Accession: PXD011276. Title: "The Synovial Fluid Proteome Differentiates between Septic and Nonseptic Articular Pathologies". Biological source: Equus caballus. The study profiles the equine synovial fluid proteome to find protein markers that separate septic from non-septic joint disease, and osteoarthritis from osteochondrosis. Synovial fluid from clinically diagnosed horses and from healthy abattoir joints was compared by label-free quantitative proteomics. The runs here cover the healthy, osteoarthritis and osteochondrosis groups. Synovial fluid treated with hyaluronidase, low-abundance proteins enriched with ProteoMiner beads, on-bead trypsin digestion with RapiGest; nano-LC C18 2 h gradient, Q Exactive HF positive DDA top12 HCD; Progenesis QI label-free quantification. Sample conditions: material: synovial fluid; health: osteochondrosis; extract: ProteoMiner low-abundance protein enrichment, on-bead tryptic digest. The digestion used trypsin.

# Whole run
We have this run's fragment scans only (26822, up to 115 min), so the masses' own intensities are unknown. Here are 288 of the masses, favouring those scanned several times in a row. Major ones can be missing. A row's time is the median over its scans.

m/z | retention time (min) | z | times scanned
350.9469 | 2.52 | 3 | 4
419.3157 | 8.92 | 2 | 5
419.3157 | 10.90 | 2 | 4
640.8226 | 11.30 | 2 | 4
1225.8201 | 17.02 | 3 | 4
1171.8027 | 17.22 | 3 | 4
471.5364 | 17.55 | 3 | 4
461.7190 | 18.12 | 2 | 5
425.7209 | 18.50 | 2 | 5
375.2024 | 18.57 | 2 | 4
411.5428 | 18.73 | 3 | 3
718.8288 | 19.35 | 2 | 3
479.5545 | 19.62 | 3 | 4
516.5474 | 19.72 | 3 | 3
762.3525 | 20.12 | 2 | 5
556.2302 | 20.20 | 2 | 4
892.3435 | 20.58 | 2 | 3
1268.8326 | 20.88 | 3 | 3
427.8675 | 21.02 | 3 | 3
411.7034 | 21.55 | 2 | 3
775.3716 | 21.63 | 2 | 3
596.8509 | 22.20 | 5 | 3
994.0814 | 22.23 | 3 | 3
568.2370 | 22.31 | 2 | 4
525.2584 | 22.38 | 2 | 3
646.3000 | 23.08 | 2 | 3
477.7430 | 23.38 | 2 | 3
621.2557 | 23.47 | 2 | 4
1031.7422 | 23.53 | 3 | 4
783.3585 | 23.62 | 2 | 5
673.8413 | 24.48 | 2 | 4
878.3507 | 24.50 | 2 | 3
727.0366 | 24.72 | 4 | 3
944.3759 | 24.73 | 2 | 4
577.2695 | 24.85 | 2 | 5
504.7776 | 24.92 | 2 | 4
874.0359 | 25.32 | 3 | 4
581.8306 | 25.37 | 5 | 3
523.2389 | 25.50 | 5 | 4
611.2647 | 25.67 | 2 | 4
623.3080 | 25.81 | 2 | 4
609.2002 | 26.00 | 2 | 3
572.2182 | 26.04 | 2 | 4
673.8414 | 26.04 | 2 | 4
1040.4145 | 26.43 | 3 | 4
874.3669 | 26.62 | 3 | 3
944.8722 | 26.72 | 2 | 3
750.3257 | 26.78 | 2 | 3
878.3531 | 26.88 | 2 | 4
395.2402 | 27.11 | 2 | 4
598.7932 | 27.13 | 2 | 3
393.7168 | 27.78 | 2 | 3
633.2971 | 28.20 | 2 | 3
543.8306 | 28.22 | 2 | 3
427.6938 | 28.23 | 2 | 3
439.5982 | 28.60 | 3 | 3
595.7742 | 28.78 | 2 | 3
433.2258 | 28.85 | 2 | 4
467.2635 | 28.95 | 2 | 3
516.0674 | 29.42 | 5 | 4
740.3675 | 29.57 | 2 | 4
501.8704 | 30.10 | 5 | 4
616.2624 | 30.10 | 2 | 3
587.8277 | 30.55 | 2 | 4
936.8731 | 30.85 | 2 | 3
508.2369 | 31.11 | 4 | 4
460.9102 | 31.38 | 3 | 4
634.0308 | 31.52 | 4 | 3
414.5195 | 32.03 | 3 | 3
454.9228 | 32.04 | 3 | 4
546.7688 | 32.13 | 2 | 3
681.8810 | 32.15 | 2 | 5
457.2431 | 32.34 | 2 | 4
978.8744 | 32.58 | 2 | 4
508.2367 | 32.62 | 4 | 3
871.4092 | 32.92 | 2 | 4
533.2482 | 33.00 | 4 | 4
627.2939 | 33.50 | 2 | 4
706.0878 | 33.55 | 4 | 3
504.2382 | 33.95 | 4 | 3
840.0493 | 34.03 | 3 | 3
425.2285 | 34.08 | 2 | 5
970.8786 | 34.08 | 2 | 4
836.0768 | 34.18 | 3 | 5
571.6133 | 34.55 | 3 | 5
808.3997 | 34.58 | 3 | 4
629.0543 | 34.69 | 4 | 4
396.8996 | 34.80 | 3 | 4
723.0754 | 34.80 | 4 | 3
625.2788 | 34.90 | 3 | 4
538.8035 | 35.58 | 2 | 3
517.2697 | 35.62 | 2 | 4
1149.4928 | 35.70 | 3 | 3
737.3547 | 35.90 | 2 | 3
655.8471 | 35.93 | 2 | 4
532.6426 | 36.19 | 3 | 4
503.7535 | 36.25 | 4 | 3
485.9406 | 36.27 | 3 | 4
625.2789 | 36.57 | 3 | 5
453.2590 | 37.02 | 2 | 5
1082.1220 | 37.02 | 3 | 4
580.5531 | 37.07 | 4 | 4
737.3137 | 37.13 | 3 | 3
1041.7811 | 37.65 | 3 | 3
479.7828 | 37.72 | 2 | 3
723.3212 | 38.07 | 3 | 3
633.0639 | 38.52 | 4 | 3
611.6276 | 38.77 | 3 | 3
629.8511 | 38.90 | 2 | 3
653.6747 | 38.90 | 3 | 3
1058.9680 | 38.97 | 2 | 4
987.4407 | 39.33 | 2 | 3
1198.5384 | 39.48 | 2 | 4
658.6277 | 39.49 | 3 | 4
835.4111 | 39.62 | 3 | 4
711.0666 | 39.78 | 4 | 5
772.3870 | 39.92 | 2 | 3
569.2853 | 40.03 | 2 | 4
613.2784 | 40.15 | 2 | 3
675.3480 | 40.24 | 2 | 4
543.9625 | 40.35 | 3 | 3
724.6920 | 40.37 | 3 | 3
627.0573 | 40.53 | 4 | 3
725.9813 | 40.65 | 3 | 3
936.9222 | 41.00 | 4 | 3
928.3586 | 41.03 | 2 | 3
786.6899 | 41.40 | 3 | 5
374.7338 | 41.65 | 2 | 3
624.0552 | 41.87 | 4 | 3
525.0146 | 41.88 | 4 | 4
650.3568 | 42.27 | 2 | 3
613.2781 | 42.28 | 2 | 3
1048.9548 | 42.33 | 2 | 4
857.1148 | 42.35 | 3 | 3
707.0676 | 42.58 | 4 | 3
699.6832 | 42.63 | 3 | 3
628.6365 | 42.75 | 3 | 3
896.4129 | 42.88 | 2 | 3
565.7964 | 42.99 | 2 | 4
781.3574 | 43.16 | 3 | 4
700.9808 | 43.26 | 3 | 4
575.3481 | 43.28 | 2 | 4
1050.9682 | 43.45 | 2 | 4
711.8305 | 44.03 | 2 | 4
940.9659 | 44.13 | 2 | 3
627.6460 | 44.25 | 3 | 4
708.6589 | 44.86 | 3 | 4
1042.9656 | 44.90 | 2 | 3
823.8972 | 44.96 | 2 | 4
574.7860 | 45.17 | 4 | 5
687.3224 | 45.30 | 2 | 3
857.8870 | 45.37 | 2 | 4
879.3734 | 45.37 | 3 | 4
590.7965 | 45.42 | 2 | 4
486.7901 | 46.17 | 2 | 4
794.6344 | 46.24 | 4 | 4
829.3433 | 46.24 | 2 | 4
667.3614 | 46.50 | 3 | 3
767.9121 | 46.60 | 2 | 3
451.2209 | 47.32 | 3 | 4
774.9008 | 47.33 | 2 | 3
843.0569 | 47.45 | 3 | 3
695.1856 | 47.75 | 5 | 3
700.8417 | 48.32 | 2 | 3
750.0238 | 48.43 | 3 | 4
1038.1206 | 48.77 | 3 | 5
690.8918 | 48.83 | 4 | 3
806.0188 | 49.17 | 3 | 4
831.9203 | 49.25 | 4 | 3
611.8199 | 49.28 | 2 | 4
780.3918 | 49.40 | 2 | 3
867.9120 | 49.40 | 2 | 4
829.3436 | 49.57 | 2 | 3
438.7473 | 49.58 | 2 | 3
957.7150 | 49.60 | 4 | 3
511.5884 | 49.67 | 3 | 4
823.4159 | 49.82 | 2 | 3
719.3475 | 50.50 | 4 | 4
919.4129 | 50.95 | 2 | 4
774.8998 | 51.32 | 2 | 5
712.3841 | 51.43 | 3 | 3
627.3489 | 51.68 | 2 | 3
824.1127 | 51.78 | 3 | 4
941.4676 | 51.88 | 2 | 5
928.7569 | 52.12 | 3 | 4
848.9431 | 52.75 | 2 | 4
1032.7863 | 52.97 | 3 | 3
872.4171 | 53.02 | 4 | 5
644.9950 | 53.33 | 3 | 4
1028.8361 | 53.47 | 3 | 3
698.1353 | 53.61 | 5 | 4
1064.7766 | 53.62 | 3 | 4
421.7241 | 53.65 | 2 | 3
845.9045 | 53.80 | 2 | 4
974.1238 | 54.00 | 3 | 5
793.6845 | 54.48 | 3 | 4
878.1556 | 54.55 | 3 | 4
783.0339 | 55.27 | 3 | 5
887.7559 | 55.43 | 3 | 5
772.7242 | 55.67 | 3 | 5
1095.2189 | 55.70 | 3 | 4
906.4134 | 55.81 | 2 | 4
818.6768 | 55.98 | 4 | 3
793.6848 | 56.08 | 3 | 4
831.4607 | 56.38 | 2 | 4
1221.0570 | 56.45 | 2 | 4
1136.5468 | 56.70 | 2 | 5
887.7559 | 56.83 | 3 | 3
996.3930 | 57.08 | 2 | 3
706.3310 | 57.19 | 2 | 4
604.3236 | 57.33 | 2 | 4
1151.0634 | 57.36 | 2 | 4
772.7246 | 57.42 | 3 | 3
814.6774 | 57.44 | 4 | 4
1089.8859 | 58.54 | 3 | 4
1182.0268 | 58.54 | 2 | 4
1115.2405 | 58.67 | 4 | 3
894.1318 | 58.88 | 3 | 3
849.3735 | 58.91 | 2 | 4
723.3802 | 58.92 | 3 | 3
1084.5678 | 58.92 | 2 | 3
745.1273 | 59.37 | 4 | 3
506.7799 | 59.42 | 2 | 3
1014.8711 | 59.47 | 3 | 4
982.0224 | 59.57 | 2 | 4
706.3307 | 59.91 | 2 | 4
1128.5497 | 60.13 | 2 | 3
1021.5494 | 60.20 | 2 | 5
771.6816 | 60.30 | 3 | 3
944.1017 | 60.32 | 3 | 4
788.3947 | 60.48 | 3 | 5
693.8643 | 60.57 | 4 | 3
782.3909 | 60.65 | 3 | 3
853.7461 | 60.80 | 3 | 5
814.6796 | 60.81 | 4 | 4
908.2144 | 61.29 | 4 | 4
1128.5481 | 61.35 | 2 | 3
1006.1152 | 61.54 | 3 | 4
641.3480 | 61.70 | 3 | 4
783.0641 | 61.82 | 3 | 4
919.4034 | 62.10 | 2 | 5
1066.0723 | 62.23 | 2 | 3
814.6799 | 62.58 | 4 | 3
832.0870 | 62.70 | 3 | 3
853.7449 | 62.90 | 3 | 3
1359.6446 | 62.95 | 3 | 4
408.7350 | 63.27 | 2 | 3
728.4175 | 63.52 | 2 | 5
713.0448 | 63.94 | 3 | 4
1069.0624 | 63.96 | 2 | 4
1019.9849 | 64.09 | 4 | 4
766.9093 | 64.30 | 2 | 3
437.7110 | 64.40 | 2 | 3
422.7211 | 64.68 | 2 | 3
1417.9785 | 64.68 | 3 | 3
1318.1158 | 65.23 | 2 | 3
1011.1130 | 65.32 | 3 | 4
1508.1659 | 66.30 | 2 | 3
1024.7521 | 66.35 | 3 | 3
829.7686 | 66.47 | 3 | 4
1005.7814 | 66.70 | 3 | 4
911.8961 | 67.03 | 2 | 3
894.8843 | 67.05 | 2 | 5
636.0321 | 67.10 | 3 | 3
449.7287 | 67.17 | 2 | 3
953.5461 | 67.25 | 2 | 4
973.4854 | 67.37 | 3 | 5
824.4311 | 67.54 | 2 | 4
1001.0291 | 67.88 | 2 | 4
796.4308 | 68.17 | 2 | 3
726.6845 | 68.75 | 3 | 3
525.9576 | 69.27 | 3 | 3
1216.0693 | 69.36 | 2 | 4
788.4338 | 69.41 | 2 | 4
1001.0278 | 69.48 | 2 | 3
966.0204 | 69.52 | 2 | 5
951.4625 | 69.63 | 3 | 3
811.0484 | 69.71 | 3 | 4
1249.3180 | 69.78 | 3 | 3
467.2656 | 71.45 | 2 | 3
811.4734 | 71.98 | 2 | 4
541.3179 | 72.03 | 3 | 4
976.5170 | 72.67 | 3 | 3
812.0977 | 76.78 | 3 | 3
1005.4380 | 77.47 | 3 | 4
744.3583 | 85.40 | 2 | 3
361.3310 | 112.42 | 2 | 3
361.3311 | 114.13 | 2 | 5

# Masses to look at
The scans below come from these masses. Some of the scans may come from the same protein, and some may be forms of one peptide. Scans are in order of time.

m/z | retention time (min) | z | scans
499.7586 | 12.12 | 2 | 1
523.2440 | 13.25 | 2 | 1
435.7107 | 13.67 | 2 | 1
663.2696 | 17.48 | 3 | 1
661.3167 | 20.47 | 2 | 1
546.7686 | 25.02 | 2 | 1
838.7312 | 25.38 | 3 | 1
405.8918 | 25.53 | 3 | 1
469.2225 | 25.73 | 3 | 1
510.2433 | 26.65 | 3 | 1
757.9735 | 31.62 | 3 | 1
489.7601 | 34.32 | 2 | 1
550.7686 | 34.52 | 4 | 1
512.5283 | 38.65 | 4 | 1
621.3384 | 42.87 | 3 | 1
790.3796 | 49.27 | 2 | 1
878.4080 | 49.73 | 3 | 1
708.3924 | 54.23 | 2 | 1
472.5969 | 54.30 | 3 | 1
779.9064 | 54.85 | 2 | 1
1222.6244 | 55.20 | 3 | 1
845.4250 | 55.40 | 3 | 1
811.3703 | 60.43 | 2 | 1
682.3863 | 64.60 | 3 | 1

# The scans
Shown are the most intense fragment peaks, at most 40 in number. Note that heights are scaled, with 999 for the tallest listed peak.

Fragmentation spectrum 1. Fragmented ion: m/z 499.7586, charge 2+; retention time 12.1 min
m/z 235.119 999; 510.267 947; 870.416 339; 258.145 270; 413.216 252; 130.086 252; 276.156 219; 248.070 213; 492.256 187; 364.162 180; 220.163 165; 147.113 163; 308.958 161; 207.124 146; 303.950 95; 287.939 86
Best candidate: KSC(cam)IPHEK
P(correct): 0.99
Source protein: Vitamin K-dependent protein Z (PROZ, F6SR87)
Annotation:
130.086  y1-NH3
147.113  y1
207.124  int(PH-CO)
235.119  int(PH)
248.070  int(SC(cam))
258.145  y2-H2O
276.156  y2
364.162  int(PHE)
413.216  y3
492.256  y4-H2O
510.267  y4
870.416  y7

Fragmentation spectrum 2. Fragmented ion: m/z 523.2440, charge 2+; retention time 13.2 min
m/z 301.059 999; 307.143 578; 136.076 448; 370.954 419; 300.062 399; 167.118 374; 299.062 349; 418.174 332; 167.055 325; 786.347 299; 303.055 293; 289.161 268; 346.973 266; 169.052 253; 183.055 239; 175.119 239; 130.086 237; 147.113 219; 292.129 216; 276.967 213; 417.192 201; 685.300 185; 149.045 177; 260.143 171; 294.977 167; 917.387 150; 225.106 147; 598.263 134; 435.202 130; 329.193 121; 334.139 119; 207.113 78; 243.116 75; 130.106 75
Best candidate: KMTSYQC(cam)K
P(correct): 0.99
Source protein: Ribonuclease 4 (RNASE4, W0UVF5)
Annotation:
130.086  y1-NH3
136.076  Imm-Y
147.113  y1
243.116  b2-NH3
260.143  b2
307.143  y2
417.192  y3-H2O
418.174  y3-NH3
435.202  y3
598.263  y4
685.300  y5
786.347  y6
917.387  y7

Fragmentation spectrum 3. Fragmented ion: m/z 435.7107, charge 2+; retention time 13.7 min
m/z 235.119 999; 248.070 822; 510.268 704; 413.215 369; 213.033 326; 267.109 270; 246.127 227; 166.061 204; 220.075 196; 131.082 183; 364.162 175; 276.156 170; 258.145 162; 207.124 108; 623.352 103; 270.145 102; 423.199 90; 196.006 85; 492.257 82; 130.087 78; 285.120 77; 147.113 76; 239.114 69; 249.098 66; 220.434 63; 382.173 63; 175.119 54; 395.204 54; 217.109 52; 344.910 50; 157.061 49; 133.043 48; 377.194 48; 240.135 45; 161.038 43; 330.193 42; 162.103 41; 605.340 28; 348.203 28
Against scan 1, the neutral mass is about 128.10 Da lighter. The peaks in common include scan 1's y1, y2, y3 and y4.
Best candidate: SC(cam)IPHEK
P(correct): 0.99
Source protein: Vitamin K-dependent protein Z (PROZ, F6SR87)
Annotation:
130.087  y1-NH3
133.043  Imm-C(cam)
147.113  y1
207.124  int(PH-CO)
220.075  a2
235.119  int(PH)
239.114  int(HE-CO)
248.070  b2
249.098  int(HE-H2O)
258.145  y2-H2O
267.109  int(HE)
276.156  y2
348.203  int(IPH)
364.162  int(PHE)
395.204  y3-H2O
413.215  y3
492.257  y4-H2O
510.268  y4
605.340  y5-H2O
623.352  y5

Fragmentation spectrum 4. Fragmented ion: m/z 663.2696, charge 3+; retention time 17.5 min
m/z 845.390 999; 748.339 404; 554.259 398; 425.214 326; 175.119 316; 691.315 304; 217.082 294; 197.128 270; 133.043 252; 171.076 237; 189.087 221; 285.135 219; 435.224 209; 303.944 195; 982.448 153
Best candidate: TDGC(cam)QHFC(cam)HPGHESYR
P(correct): 0.99
Source protein: Vitamin K-dependent protein Z (PROZ, F6SR87)
Annotation:
133.043  Imm-C(cam)
175.119  y1
189.087  a2
217.082  b2
285.135  int(HF)
425.214  y3
554.259  y4
691.315  y5
748.339  y6
845.390  y7
982.448  y8

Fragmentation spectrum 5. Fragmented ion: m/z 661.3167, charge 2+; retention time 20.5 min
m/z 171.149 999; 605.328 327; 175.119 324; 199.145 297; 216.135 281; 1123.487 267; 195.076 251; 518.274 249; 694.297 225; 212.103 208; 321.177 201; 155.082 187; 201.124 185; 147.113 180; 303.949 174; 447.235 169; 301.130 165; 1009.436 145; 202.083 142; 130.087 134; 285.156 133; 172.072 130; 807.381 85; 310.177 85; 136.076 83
Best candidate: VVNSDLSC(cam)HYK
P(correct): 0.99
Source protein: Precursor peptide (Q28390)
Annotation:
130.087  y1-NH3
136.076  Imm-Y
147.113  y1
171.149  a2
199.145  b2
201.124  int(LS)
202.083  int(NS)
301.130  int(HY)
310.177  y2
447.235  y3
694.297  y5
807.381  y6
1009.436  y8
1123.487  y9

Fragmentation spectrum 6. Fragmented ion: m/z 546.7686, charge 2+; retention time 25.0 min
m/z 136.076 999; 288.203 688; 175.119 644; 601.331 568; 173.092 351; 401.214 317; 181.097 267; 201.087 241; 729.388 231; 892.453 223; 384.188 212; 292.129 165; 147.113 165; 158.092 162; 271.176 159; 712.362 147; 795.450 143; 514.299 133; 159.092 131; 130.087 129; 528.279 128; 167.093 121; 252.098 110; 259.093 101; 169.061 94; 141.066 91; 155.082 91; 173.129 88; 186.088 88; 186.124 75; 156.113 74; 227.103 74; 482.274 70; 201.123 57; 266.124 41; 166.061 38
Best candidate: AEYQSLPER
P(correct): 0.99
Source protein: Extracellular tyrosine-protein kinase PKDCC (PKDCC, F6UB77)
Annotation:
136.076  Imm-Y
158.092  y1-NH3
173.092  a2
173.129  int(SL-CO)
175.119  y1
201.087  b2
201.123  int(SL)
227.103  int(PE)
292.129  int(YQ)
384.188  y3-NH3
401.214  y3
514.299  y4
601.331  y5
712.362  y6-NH3
729.388  y6
892.453  y7

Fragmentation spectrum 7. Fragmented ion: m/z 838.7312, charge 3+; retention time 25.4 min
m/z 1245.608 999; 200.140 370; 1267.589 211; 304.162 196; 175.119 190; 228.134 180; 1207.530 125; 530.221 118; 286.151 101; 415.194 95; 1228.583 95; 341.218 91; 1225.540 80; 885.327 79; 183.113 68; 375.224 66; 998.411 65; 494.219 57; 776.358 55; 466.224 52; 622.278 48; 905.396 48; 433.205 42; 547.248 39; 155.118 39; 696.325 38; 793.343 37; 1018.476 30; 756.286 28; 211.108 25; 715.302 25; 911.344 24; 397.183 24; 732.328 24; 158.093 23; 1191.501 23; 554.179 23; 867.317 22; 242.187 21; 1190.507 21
Best candidate: VQLN(deam)FSAMASEVEEVKRC(cam)MER
P(correct): 0.80
Source protein: Centrosomal protein 128 (CEP128, A0A3Q2I7M2), if the peptide is right
Annotation:
158.093  y1-NH3
175.119  y1
200.140  a2
211.108  b2-NH3
228.134  b2
286.151  y2-H2O
304.162  y2
341.218  b3

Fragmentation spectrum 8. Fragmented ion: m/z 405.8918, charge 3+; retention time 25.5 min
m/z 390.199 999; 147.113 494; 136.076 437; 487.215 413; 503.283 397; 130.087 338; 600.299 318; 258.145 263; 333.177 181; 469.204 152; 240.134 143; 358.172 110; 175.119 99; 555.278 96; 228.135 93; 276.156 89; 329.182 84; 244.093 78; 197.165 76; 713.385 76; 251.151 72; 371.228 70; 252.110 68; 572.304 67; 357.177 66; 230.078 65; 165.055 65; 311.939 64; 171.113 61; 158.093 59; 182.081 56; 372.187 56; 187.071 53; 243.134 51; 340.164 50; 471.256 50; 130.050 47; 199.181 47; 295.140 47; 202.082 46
Best candidate: KNEDLLNEIK
P(correct): 0.95
Source protein: Coiled-coil serine rich protein 2 (CCSER2, F7DKB6)
Annotation:
130.087  y1-NH3
147.113  y1
357.177  int(LNE)
371.228  y3-H2O
372.187  b3
469.204  b4-H2O
487.215  b4
503.283  y4
572.304  a5
600.299  b5
713.385  b6

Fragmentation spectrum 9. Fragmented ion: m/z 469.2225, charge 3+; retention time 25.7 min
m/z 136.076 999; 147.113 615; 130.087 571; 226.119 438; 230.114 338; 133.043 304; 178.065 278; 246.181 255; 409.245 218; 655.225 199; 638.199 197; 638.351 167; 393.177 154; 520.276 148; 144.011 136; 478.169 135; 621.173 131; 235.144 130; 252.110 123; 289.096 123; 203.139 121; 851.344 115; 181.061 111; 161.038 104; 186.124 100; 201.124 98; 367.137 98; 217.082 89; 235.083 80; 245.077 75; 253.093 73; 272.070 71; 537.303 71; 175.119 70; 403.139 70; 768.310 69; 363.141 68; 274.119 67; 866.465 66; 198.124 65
Best candidate: C(cam)QNHDLTQYVK
P(correct): 0.99
Source protein: lysozyme (LYZ, F7CU94)
Annotation:
130.087  y1-NH3
133.043  a1
136.076  Imm-Y
147.113  y1
230.114  int(TQ)
246.181  y2
252.110  int(NH)
253.093  int(HD)
272.070  b2-NH3
289.096  b2
367.137  int(NHD)
393.177  int(TQY)
403.139  b3
409.245  y3
520.276  y4-NH3
537.303  y4
638.199  b5-NH3
638.351  y5
655.225  b5
768.310  b6
851.344  b7-H2O
866.465  y7

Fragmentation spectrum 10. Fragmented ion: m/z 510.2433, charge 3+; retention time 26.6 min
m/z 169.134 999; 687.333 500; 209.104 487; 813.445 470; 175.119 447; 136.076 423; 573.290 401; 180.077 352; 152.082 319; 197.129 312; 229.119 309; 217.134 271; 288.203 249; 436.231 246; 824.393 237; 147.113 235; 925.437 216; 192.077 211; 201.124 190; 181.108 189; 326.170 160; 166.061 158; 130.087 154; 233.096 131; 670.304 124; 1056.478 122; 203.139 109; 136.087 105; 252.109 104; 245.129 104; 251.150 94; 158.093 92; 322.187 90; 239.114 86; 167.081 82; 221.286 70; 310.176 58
Best candidate: FPVEMTHNHNFR
P(correct): 0.99
Source protein: Serpin family D member 1 (SERPIND1, F7BM31)
Annotation:
158.093  y1-NH3
175.119  y1
217.134  a2
245.129  b2
322.187  y2
326.170  int(PVE)
436.231  y3
573.290  y4
670.304  y5-NH3
687.333  y5
824.393  y6
925.437  y7
1056.478  y8

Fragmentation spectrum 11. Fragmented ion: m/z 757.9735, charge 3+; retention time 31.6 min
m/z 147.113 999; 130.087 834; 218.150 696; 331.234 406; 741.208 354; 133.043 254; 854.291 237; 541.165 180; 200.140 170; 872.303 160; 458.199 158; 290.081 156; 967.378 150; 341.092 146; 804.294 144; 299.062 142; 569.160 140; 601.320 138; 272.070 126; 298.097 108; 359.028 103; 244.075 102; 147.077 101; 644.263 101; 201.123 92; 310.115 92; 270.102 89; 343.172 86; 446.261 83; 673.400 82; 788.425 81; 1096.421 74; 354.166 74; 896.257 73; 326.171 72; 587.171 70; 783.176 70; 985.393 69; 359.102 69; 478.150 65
Best candidate: not identified

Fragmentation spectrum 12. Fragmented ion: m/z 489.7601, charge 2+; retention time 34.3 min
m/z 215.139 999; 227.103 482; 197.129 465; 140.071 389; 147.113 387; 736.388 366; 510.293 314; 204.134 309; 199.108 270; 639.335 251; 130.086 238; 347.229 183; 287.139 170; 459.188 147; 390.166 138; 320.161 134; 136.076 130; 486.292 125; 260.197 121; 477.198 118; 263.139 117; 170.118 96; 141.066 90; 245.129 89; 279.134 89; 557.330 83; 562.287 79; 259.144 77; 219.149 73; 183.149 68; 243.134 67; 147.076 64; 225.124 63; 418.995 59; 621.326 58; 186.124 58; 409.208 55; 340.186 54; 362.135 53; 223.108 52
Best candidate: ELPEYSLK
P(correct): 0.99
Source protein: Vitamin D-binding protein (GC, F6T0P6)
Annotation:
130.086  y1-NH3
136.076  Imm-Y
147.113  y1
199.108  int(PE-CO)
215.139  a2
225.124  b2-H2O
227.103  int(PE)
243.134  b2
260.197  y2
340.186  b3
347.229  y3
390.166  int(PEY)
477.198  int(PEYS)
510.293  y4
621.326  y5-H2O
639.335  y5
736.388  y6

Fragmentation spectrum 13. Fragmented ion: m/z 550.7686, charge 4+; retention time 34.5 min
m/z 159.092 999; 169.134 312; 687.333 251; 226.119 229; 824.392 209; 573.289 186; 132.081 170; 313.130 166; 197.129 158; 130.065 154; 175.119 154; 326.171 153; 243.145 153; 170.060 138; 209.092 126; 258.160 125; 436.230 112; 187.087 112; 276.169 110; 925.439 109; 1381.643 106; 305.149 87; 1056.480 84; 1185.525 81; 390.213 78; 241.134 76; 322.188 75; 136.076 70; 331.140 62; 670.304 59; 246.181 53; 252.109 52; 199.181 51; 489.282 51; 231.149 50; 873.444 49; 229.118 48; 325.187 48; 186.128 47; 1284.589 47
Against scan 10, the neutral mass is about 671.34 Da heavier. Shared peaks include that scan's y1, y2, y3, y4, y5, y6, y7 and y8.
Best candidate: GSWVNKFPVEMTHNHNFR
P(correct): 0.99
Source protein: Serpin family D member 1 (SERPIND1, F7BM31)
Annotation:
159.092  Imm-W
169.134  int(PV-CO)
175.119  y1
197.129  int(PV)
229.118  int(VE)
243.145  int(NK)
252.109  int(HN)
276.169  int(KF)
313.130  b3-H2O
322.188  y2
326.171  int(PVE)
331.140  b3
390.213  int(NKF)
436.230  y3
489.282  int(VNKF)
573.289  y4
670.304  y5-NH3
687.333  y5
824.392  y6
925.439  y7
1056.480  y8
1185.525  y9
1284.589  y10
1381.643  y11

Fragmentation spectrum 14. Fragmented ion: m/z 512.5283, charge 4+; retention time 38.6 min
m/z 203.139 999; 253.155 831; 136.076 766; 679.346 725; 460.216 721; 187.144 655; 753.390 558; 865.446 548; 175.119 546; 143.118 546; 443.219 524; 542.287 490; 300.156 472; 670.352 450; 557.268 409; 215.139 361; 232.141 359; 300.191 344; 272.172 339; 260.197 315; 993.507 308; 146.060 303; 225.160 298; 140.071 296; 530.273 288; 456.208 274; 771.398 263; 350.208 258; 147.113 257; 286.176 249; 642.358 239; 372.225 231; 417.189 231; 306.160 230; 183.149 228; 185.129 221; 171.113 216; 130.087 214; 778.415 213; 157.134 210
Best candidate: TSRDPLTIAVQSVHVHMR
P(correct): 0.99
Source protein: Vitamin K-dependent protein Z (PROZ, F6SR87)
Annotation:
175.119  y1
286.176  int(TIA)
306.160  y2
443.219  y3
460.216  b4
542.287  y4
557.268  b5
642.358  a6
670.352  b6
679.346  y5
753.390  b7-H2O
771.398  b7
778.415  y6
865.446  y7
993.507  y8

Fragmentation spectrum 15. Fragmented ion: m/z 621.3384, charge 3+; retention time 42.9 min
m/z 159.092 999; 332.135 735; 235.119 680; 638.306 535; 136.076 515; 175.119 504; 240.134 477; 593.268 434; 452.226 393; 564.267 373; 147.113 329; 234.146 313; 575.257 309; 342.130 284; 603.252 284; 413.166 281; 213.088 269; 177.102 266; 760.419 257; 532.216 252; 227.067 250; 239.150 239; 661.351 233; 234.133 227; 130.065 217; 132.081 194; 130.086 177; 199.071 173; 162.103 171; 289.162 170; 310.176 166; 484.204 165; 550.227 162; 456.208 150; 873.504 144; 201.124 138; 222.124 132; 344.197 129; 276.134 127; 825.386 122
Best candidate: QKFQEAEKLVENALSK
P(correct): 0.90
Source protein: BPI fold containing family A member 2 (BPIFA2, F7DU87)
Annotation:
130.086  y1-NH3
147.113  y1
201.124  y4-NH3²⁺
234.146  y2
239.150  b2-H2O
240.134  b2-NH3
661.351  y6
760.419  y7
873.504  y8

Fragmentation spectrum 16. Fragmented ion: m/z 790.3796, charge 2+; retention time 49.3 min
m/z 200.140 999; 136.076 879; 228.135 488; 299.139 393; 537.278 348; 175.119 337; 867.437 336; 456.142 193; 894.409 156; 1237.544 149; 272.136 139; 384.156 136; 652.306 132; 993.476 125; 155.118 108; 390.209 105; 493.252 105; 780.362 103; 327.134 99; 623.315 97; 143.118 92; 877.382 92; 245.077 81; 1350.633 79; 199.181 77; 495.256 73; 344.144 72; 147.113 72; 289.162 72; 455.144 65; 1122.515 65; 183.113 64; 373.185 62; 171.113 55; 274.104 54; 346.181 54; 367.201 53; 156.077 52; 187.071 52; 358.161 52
Best candidate: YYGESLPFGANSFK
P(correct): 0.90
Source protein: Lysosomal Pro-X carboxypeptidase (PRCP, F6UJZ8)
Annotation:
136.076  Imm-Y
147.113  y1
274.104  int(GES)
299.139  a2
327.134  b2
373.185  int(PFGA)
384.156  b3
495.256  y4
623.315  y6
867.437  y8

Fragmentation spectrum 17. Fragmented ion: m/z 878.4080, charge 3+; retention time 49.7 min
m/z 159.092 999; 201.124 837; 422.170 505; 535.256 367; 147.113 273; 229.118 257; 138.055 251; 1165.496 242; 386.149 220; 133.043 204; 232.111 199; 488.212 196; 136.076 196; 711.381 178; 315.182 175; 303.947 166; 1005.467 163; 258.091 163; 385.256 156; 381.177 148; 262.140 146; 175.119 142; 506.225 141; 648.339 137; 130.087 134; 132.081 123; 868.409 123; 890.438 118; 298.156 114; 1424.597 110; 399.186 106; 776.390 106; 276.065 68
Best candidate: DIWKPAPC(cam)QIC(cam)VC(cam)DNGAILC(cam)DK
P(correct): 0.99
Source protein: Collagen type V alpha 2 chain (COL5A2, A0A9L0RVK7)
Annotation:
130.087  y1-NH3
133.043  Imm-C(cam)
147.113  y1
159.092  Imm-W
201.124  a2
229.118  b2
258.091  int(PC(cam))
262.140  y2
276.065  int(C(cam)D)
315.182  int(WK)
386.149  int(PC(cam)Q)
422.170  y3
535.256  y4
648.339  y5
711.381  b6
776.390  y7
890.438  y8
1005.467  y9
1165.496  y10
1424.597  y12

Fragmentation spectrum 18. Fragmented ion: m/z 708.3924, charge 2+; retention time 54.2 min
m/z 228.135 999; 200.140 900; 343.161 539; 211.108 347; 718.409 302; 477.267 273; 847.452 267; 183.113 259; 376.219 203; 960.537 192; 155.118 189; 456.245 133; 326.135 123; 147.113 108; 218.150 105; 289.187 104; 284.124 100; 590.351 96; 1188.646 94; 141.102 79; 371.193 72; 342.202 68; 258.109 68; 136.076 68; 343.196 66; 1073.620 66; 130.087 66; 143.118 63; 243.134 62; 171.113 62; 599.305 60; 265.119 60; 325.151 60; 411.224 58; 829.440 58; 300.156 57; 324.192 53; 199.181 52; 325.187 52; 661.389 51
Best candidate: NLDLLEGAITSAAK
P(correct): 0.99
Source protein: Pantetheinase (VNN1, F6Z129)
Annotation:
130.087  y1-NH3
147.113  y1
200.140  a2
211.108  b2-NH3
218.150  y2
228.135  b2
243.134  int(LE)
258.109  int(EGA)
289.187  y3
300.156  int(LEG)
325.151  b3-H2O
326.135  b3-NH3
342.202  int(LDL)
343.161  b3
343.196  int(GAIT)
371.193  int(LEGA)
376.219  y4
456.245  b4
477.267  y5
590.351  y6
661.389  y7
718.409  y8
829.440  y9-H2O
847.452  y9
960.537  y10
1073.620  y11
1188.646  y12

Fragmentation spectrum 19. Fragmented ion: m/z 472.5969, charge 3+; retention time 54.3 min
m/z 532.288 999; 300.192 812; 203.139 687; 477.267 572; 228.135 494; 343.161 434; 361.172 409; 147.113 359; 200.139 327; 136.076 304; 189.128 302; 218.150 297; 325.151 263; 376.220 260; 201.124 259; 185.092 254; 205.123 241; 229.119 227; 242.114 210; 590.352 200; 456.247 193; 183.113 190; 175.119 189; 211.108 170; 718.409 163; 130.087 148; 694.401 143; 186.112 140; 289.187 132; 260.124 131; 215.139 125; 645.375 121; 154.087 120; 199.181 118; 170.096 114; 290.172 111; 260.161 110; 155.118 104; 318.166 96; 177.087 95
The same neutral mass as scan 18, at another charge and at about the same time. Shared peaks include scan 18's b4, y1, y2, y3, y4, y5, y6 and y8.
Best candidate: NLDLLEGAITSAAK
P(correct): 0.99
Source protein: Pantetheinase (VNN1, F6Z129)
Annotation:
130.087  y1-NH3
147.113  y1
200.139  a2
201.124  y2-NH3
211.108  b2-NH3
215.139  int(IT)
218.150  y2
228.135  b2
229.119  int(LD)
242.114  int(TSA-H2O)
260.124  int(TSA)
289.187  y3
325.151  b3-H2O
343.161  b3
376.220  y4
456.247  b4
477.267  y5
590.352  y6
718.409  y8

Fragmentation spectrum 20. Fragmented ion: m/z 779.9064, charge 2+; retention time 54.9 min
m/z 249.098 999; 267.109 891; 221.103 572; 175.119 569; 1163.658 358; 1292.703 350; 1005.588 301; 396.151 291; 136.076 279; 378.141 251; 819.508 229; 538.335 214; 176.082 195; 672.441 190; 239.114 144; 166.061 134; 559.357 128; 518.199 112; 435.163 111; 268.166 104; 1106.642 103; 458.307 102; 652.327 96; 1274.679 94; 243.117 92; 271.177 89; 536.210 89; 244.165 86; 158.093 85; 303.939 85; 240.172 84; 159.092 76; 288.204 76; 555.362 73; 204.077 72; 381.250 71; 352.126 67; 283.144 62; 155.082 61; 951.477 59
Best candidate: EHEGTWFLTGILR
P(correct): 0.99
Source protein: Vitamin K-dependent protein Z (PROZ, F6SR87)
Annotation:
158.093  y1-NH3
159.092  Imm-W
175.119  y1
239.114  a2
249.098  b2-H2O
267.109  b2
271.177  y2-NH3
288.204  y2
378.141  b3-H2O
396.151  b3
435.163  b4-H2O
458.307  y4
536.210  b5-H2O
559.357  y5
672.441  y6
819.508  y7
1005.588  y8
1106.642  y9
1163.658  y10
1274.679  y11-H2O
1292.703  y11

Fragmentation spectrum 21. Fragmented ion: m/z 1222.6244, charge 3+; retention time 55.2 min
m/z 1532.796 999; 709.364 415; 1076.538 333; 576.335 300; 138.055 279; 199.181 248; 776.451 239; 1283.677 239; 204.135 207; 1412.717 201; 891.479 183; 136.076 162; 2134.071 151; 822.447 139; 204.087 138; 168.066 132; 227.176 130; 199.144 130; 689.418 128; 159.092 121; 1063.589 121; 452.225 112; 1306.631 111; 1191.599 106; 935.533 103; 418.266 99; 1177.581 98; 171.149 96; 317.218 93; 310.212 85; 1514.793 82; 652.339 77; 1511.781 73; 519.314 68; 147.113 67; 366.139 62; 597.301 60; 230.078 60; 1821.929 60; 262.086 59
Best candidate: MLTPTFHFTNLEDFLDVMNEQANILVNKLEK via the M+1 peak
P(correct): 0.60
Source protein: Kallikrein B1 (KLKB1, A0A5F5PM23), if the peptide is right
Annotation:
147.113  y1
652.339  b11²⁺
822.447  y14²⁺
1076.538  b9

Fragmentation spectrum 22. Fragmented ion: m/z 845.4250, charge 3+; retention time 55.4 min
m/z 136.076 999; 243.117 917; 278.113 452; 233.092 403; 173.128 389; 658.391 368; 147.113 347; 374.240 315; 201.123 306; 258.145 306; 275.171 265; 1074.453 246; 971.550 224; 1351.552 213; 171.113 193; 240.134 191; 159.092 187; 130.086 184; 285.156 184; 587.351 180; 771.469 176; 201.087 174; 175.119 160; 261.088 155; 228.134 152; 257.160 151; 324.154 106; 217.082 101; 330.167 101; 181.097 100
Best candidate: YNPTEKAESESDLVAEIANVVQK
P(correct): 0.90
Source protein: Precursor peptide (Q28390)
Annotation:
130.086  y1-NH3
136.076  Imm-Y
147.113  y1
171.113  int(VA)
201.087  int(AE)
217.082  int(ES)
228.134  int(VQ)
257.160  y2-H2O
258.145  y2-NH3
261.088  b2-NH3
275.171  y2
278.113  b2
285.156  int(ANV)
374.240  y3
587.351  y5
658.391  y6
771.469  y7
971.550  y9
1351.552  b12

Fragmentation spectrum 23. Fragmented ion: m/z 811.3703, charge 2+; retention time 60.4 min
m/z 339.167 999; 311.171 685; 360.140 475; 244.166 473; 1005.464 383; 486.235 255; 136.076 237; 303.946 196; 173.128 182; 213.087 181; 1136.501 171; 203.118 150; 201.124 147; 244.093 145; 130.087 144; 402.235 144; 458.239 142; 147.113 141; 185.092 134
Best candidate: (pyro)-QNLFMGEDQFNAPK
P(correct): 0.90
Source protein: Pantetheinase (VNN1, F6Z129)
Annotation:
130.087  y1-NH3
147.113  y1
244.093  int(DQ)
244.166  y2
311.171  a3
339.167  b3
458.239  a4
486.235  b4
1005.464  y9
1136.501  y10

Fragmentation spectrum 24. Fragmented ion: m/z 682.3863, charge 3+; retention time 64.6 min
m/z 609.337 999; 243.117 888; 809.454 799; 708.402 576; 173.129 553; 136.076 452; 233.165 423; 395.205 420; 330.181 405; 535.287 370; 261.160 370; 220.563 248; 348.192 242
Best candidate: LFSLQPPSGPVLTVTLYGR
P(correct): 0.90
Source protein: Pantetheinase (VNN1, F6Z129)
Annotation:
136.076  Imm-Y
233.165  a2
261.160  b2
330.181  b3-H2O
348.192  b3
395.205  y3
535.287  int(PPSGPV)
609.337  y5
708.402  y6
809.454  y7

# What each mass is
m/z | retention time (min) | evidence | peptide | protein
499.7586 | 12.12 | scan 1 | KSC(cam)IPHEK | PROZ
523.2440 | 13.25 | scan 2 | KMTSYQC(cam)K | RNASE4
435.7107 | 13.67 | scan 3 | SC(cam)IPHEK | PROZ
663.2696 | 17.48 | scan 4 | TDGC(cam)QHFC(cam)HPGHESYR | PROZ
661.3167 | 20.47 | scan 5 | VVNSDLSC(cam)HYK | Precursor peptide (Q28390)
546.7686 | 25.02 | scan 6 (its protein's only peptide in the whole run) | AEYQSLPER | PKDCC (rests on one peptide)
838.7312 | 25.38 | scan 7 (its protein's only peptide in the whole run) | VQLN(deam)FSAMASEVEEVKRC(cam)MER (uncertain) | CEP128, if the peptide is right (rests on one peptide)
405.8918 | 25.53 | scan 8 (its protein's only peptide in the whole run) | KNEDLLNEIK | CCSER2 (rests on one peptide)
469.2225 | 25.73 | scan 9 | C(cam)QNHDLTQYVK | LYZ
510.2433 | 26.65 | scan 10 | FPVEMTHNHNFR | SERPIND1
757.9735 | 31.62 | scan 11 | unknown | -
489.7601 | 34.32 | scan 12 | ELPEYSLK | Vitamin D-binding protein (F6T0P6)
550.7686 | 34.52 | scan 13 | GSWVNKFPVEMTHNHNFR | SERPIND1
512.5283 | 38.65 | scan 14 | TSRDPLTIAVQSVHVHMR | PROZ
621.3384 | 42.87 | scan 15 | QKFQEAEKLVENALSK | BPIFA2
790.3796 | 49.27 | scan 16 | YYGESLPFGANSFK | PRCP
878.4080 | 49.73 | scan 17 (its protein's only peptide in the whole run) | DIWKPAPC(cam)QIC(cam)VC(cam)DNGAILC(cam)DK | COL5A2 (rests on one peptide)
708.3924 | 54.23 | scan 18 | NLDLLEGAITSAAK | VNN1
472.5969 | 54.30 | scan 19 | NLDLLEGAITSAAK | VNN1
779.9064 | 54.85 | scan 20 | EHEGTWFLTGILR | PROZ
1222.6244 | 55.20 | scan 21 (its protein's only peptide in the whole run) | MLTPTFHFTNLEDFLDVMNEQANILVNKLEK via the M+1 peak (uncertain) | KLKB1, if the peptide is right (rests on one peptide)
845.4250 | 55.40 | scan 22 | YNPTEKAESESDLVAEIANVVQK | Precursor peptide (Q28390)
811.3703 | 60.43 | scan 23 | (pyro)-QNLFMGEDQFNAPK | VNN1
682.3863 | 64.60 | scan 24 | LFSLQPPSGPVLTVTLYGR | VNN1

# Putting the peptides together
- Scans 1, 3, 4, 14 and 20: 5 peptides of Vitamin K-dependent protein Z (PROZ, F6SR87). These scans cover residues 133-148, 162-169, 240-257 and 366-378 of its 415 residues.
- Scans 5 and 22: 2 peptides of Precursor peptide (Q28390). These scans cover residues 215-225 and 408-430 of its 1020 residues.
- Scans 10 and 13: 2 peptides of Serpin family D member 1 (SERPIND1, F7BM31). These scans cover residues 294-311 of its 496 residues.
- Scans 18, 19, 23 and 24: 3 peptides of Pantetheinase (VNN1, F6Z129). These scans cover residues 57-70, 180-193 and 461-479 of its 516 residues.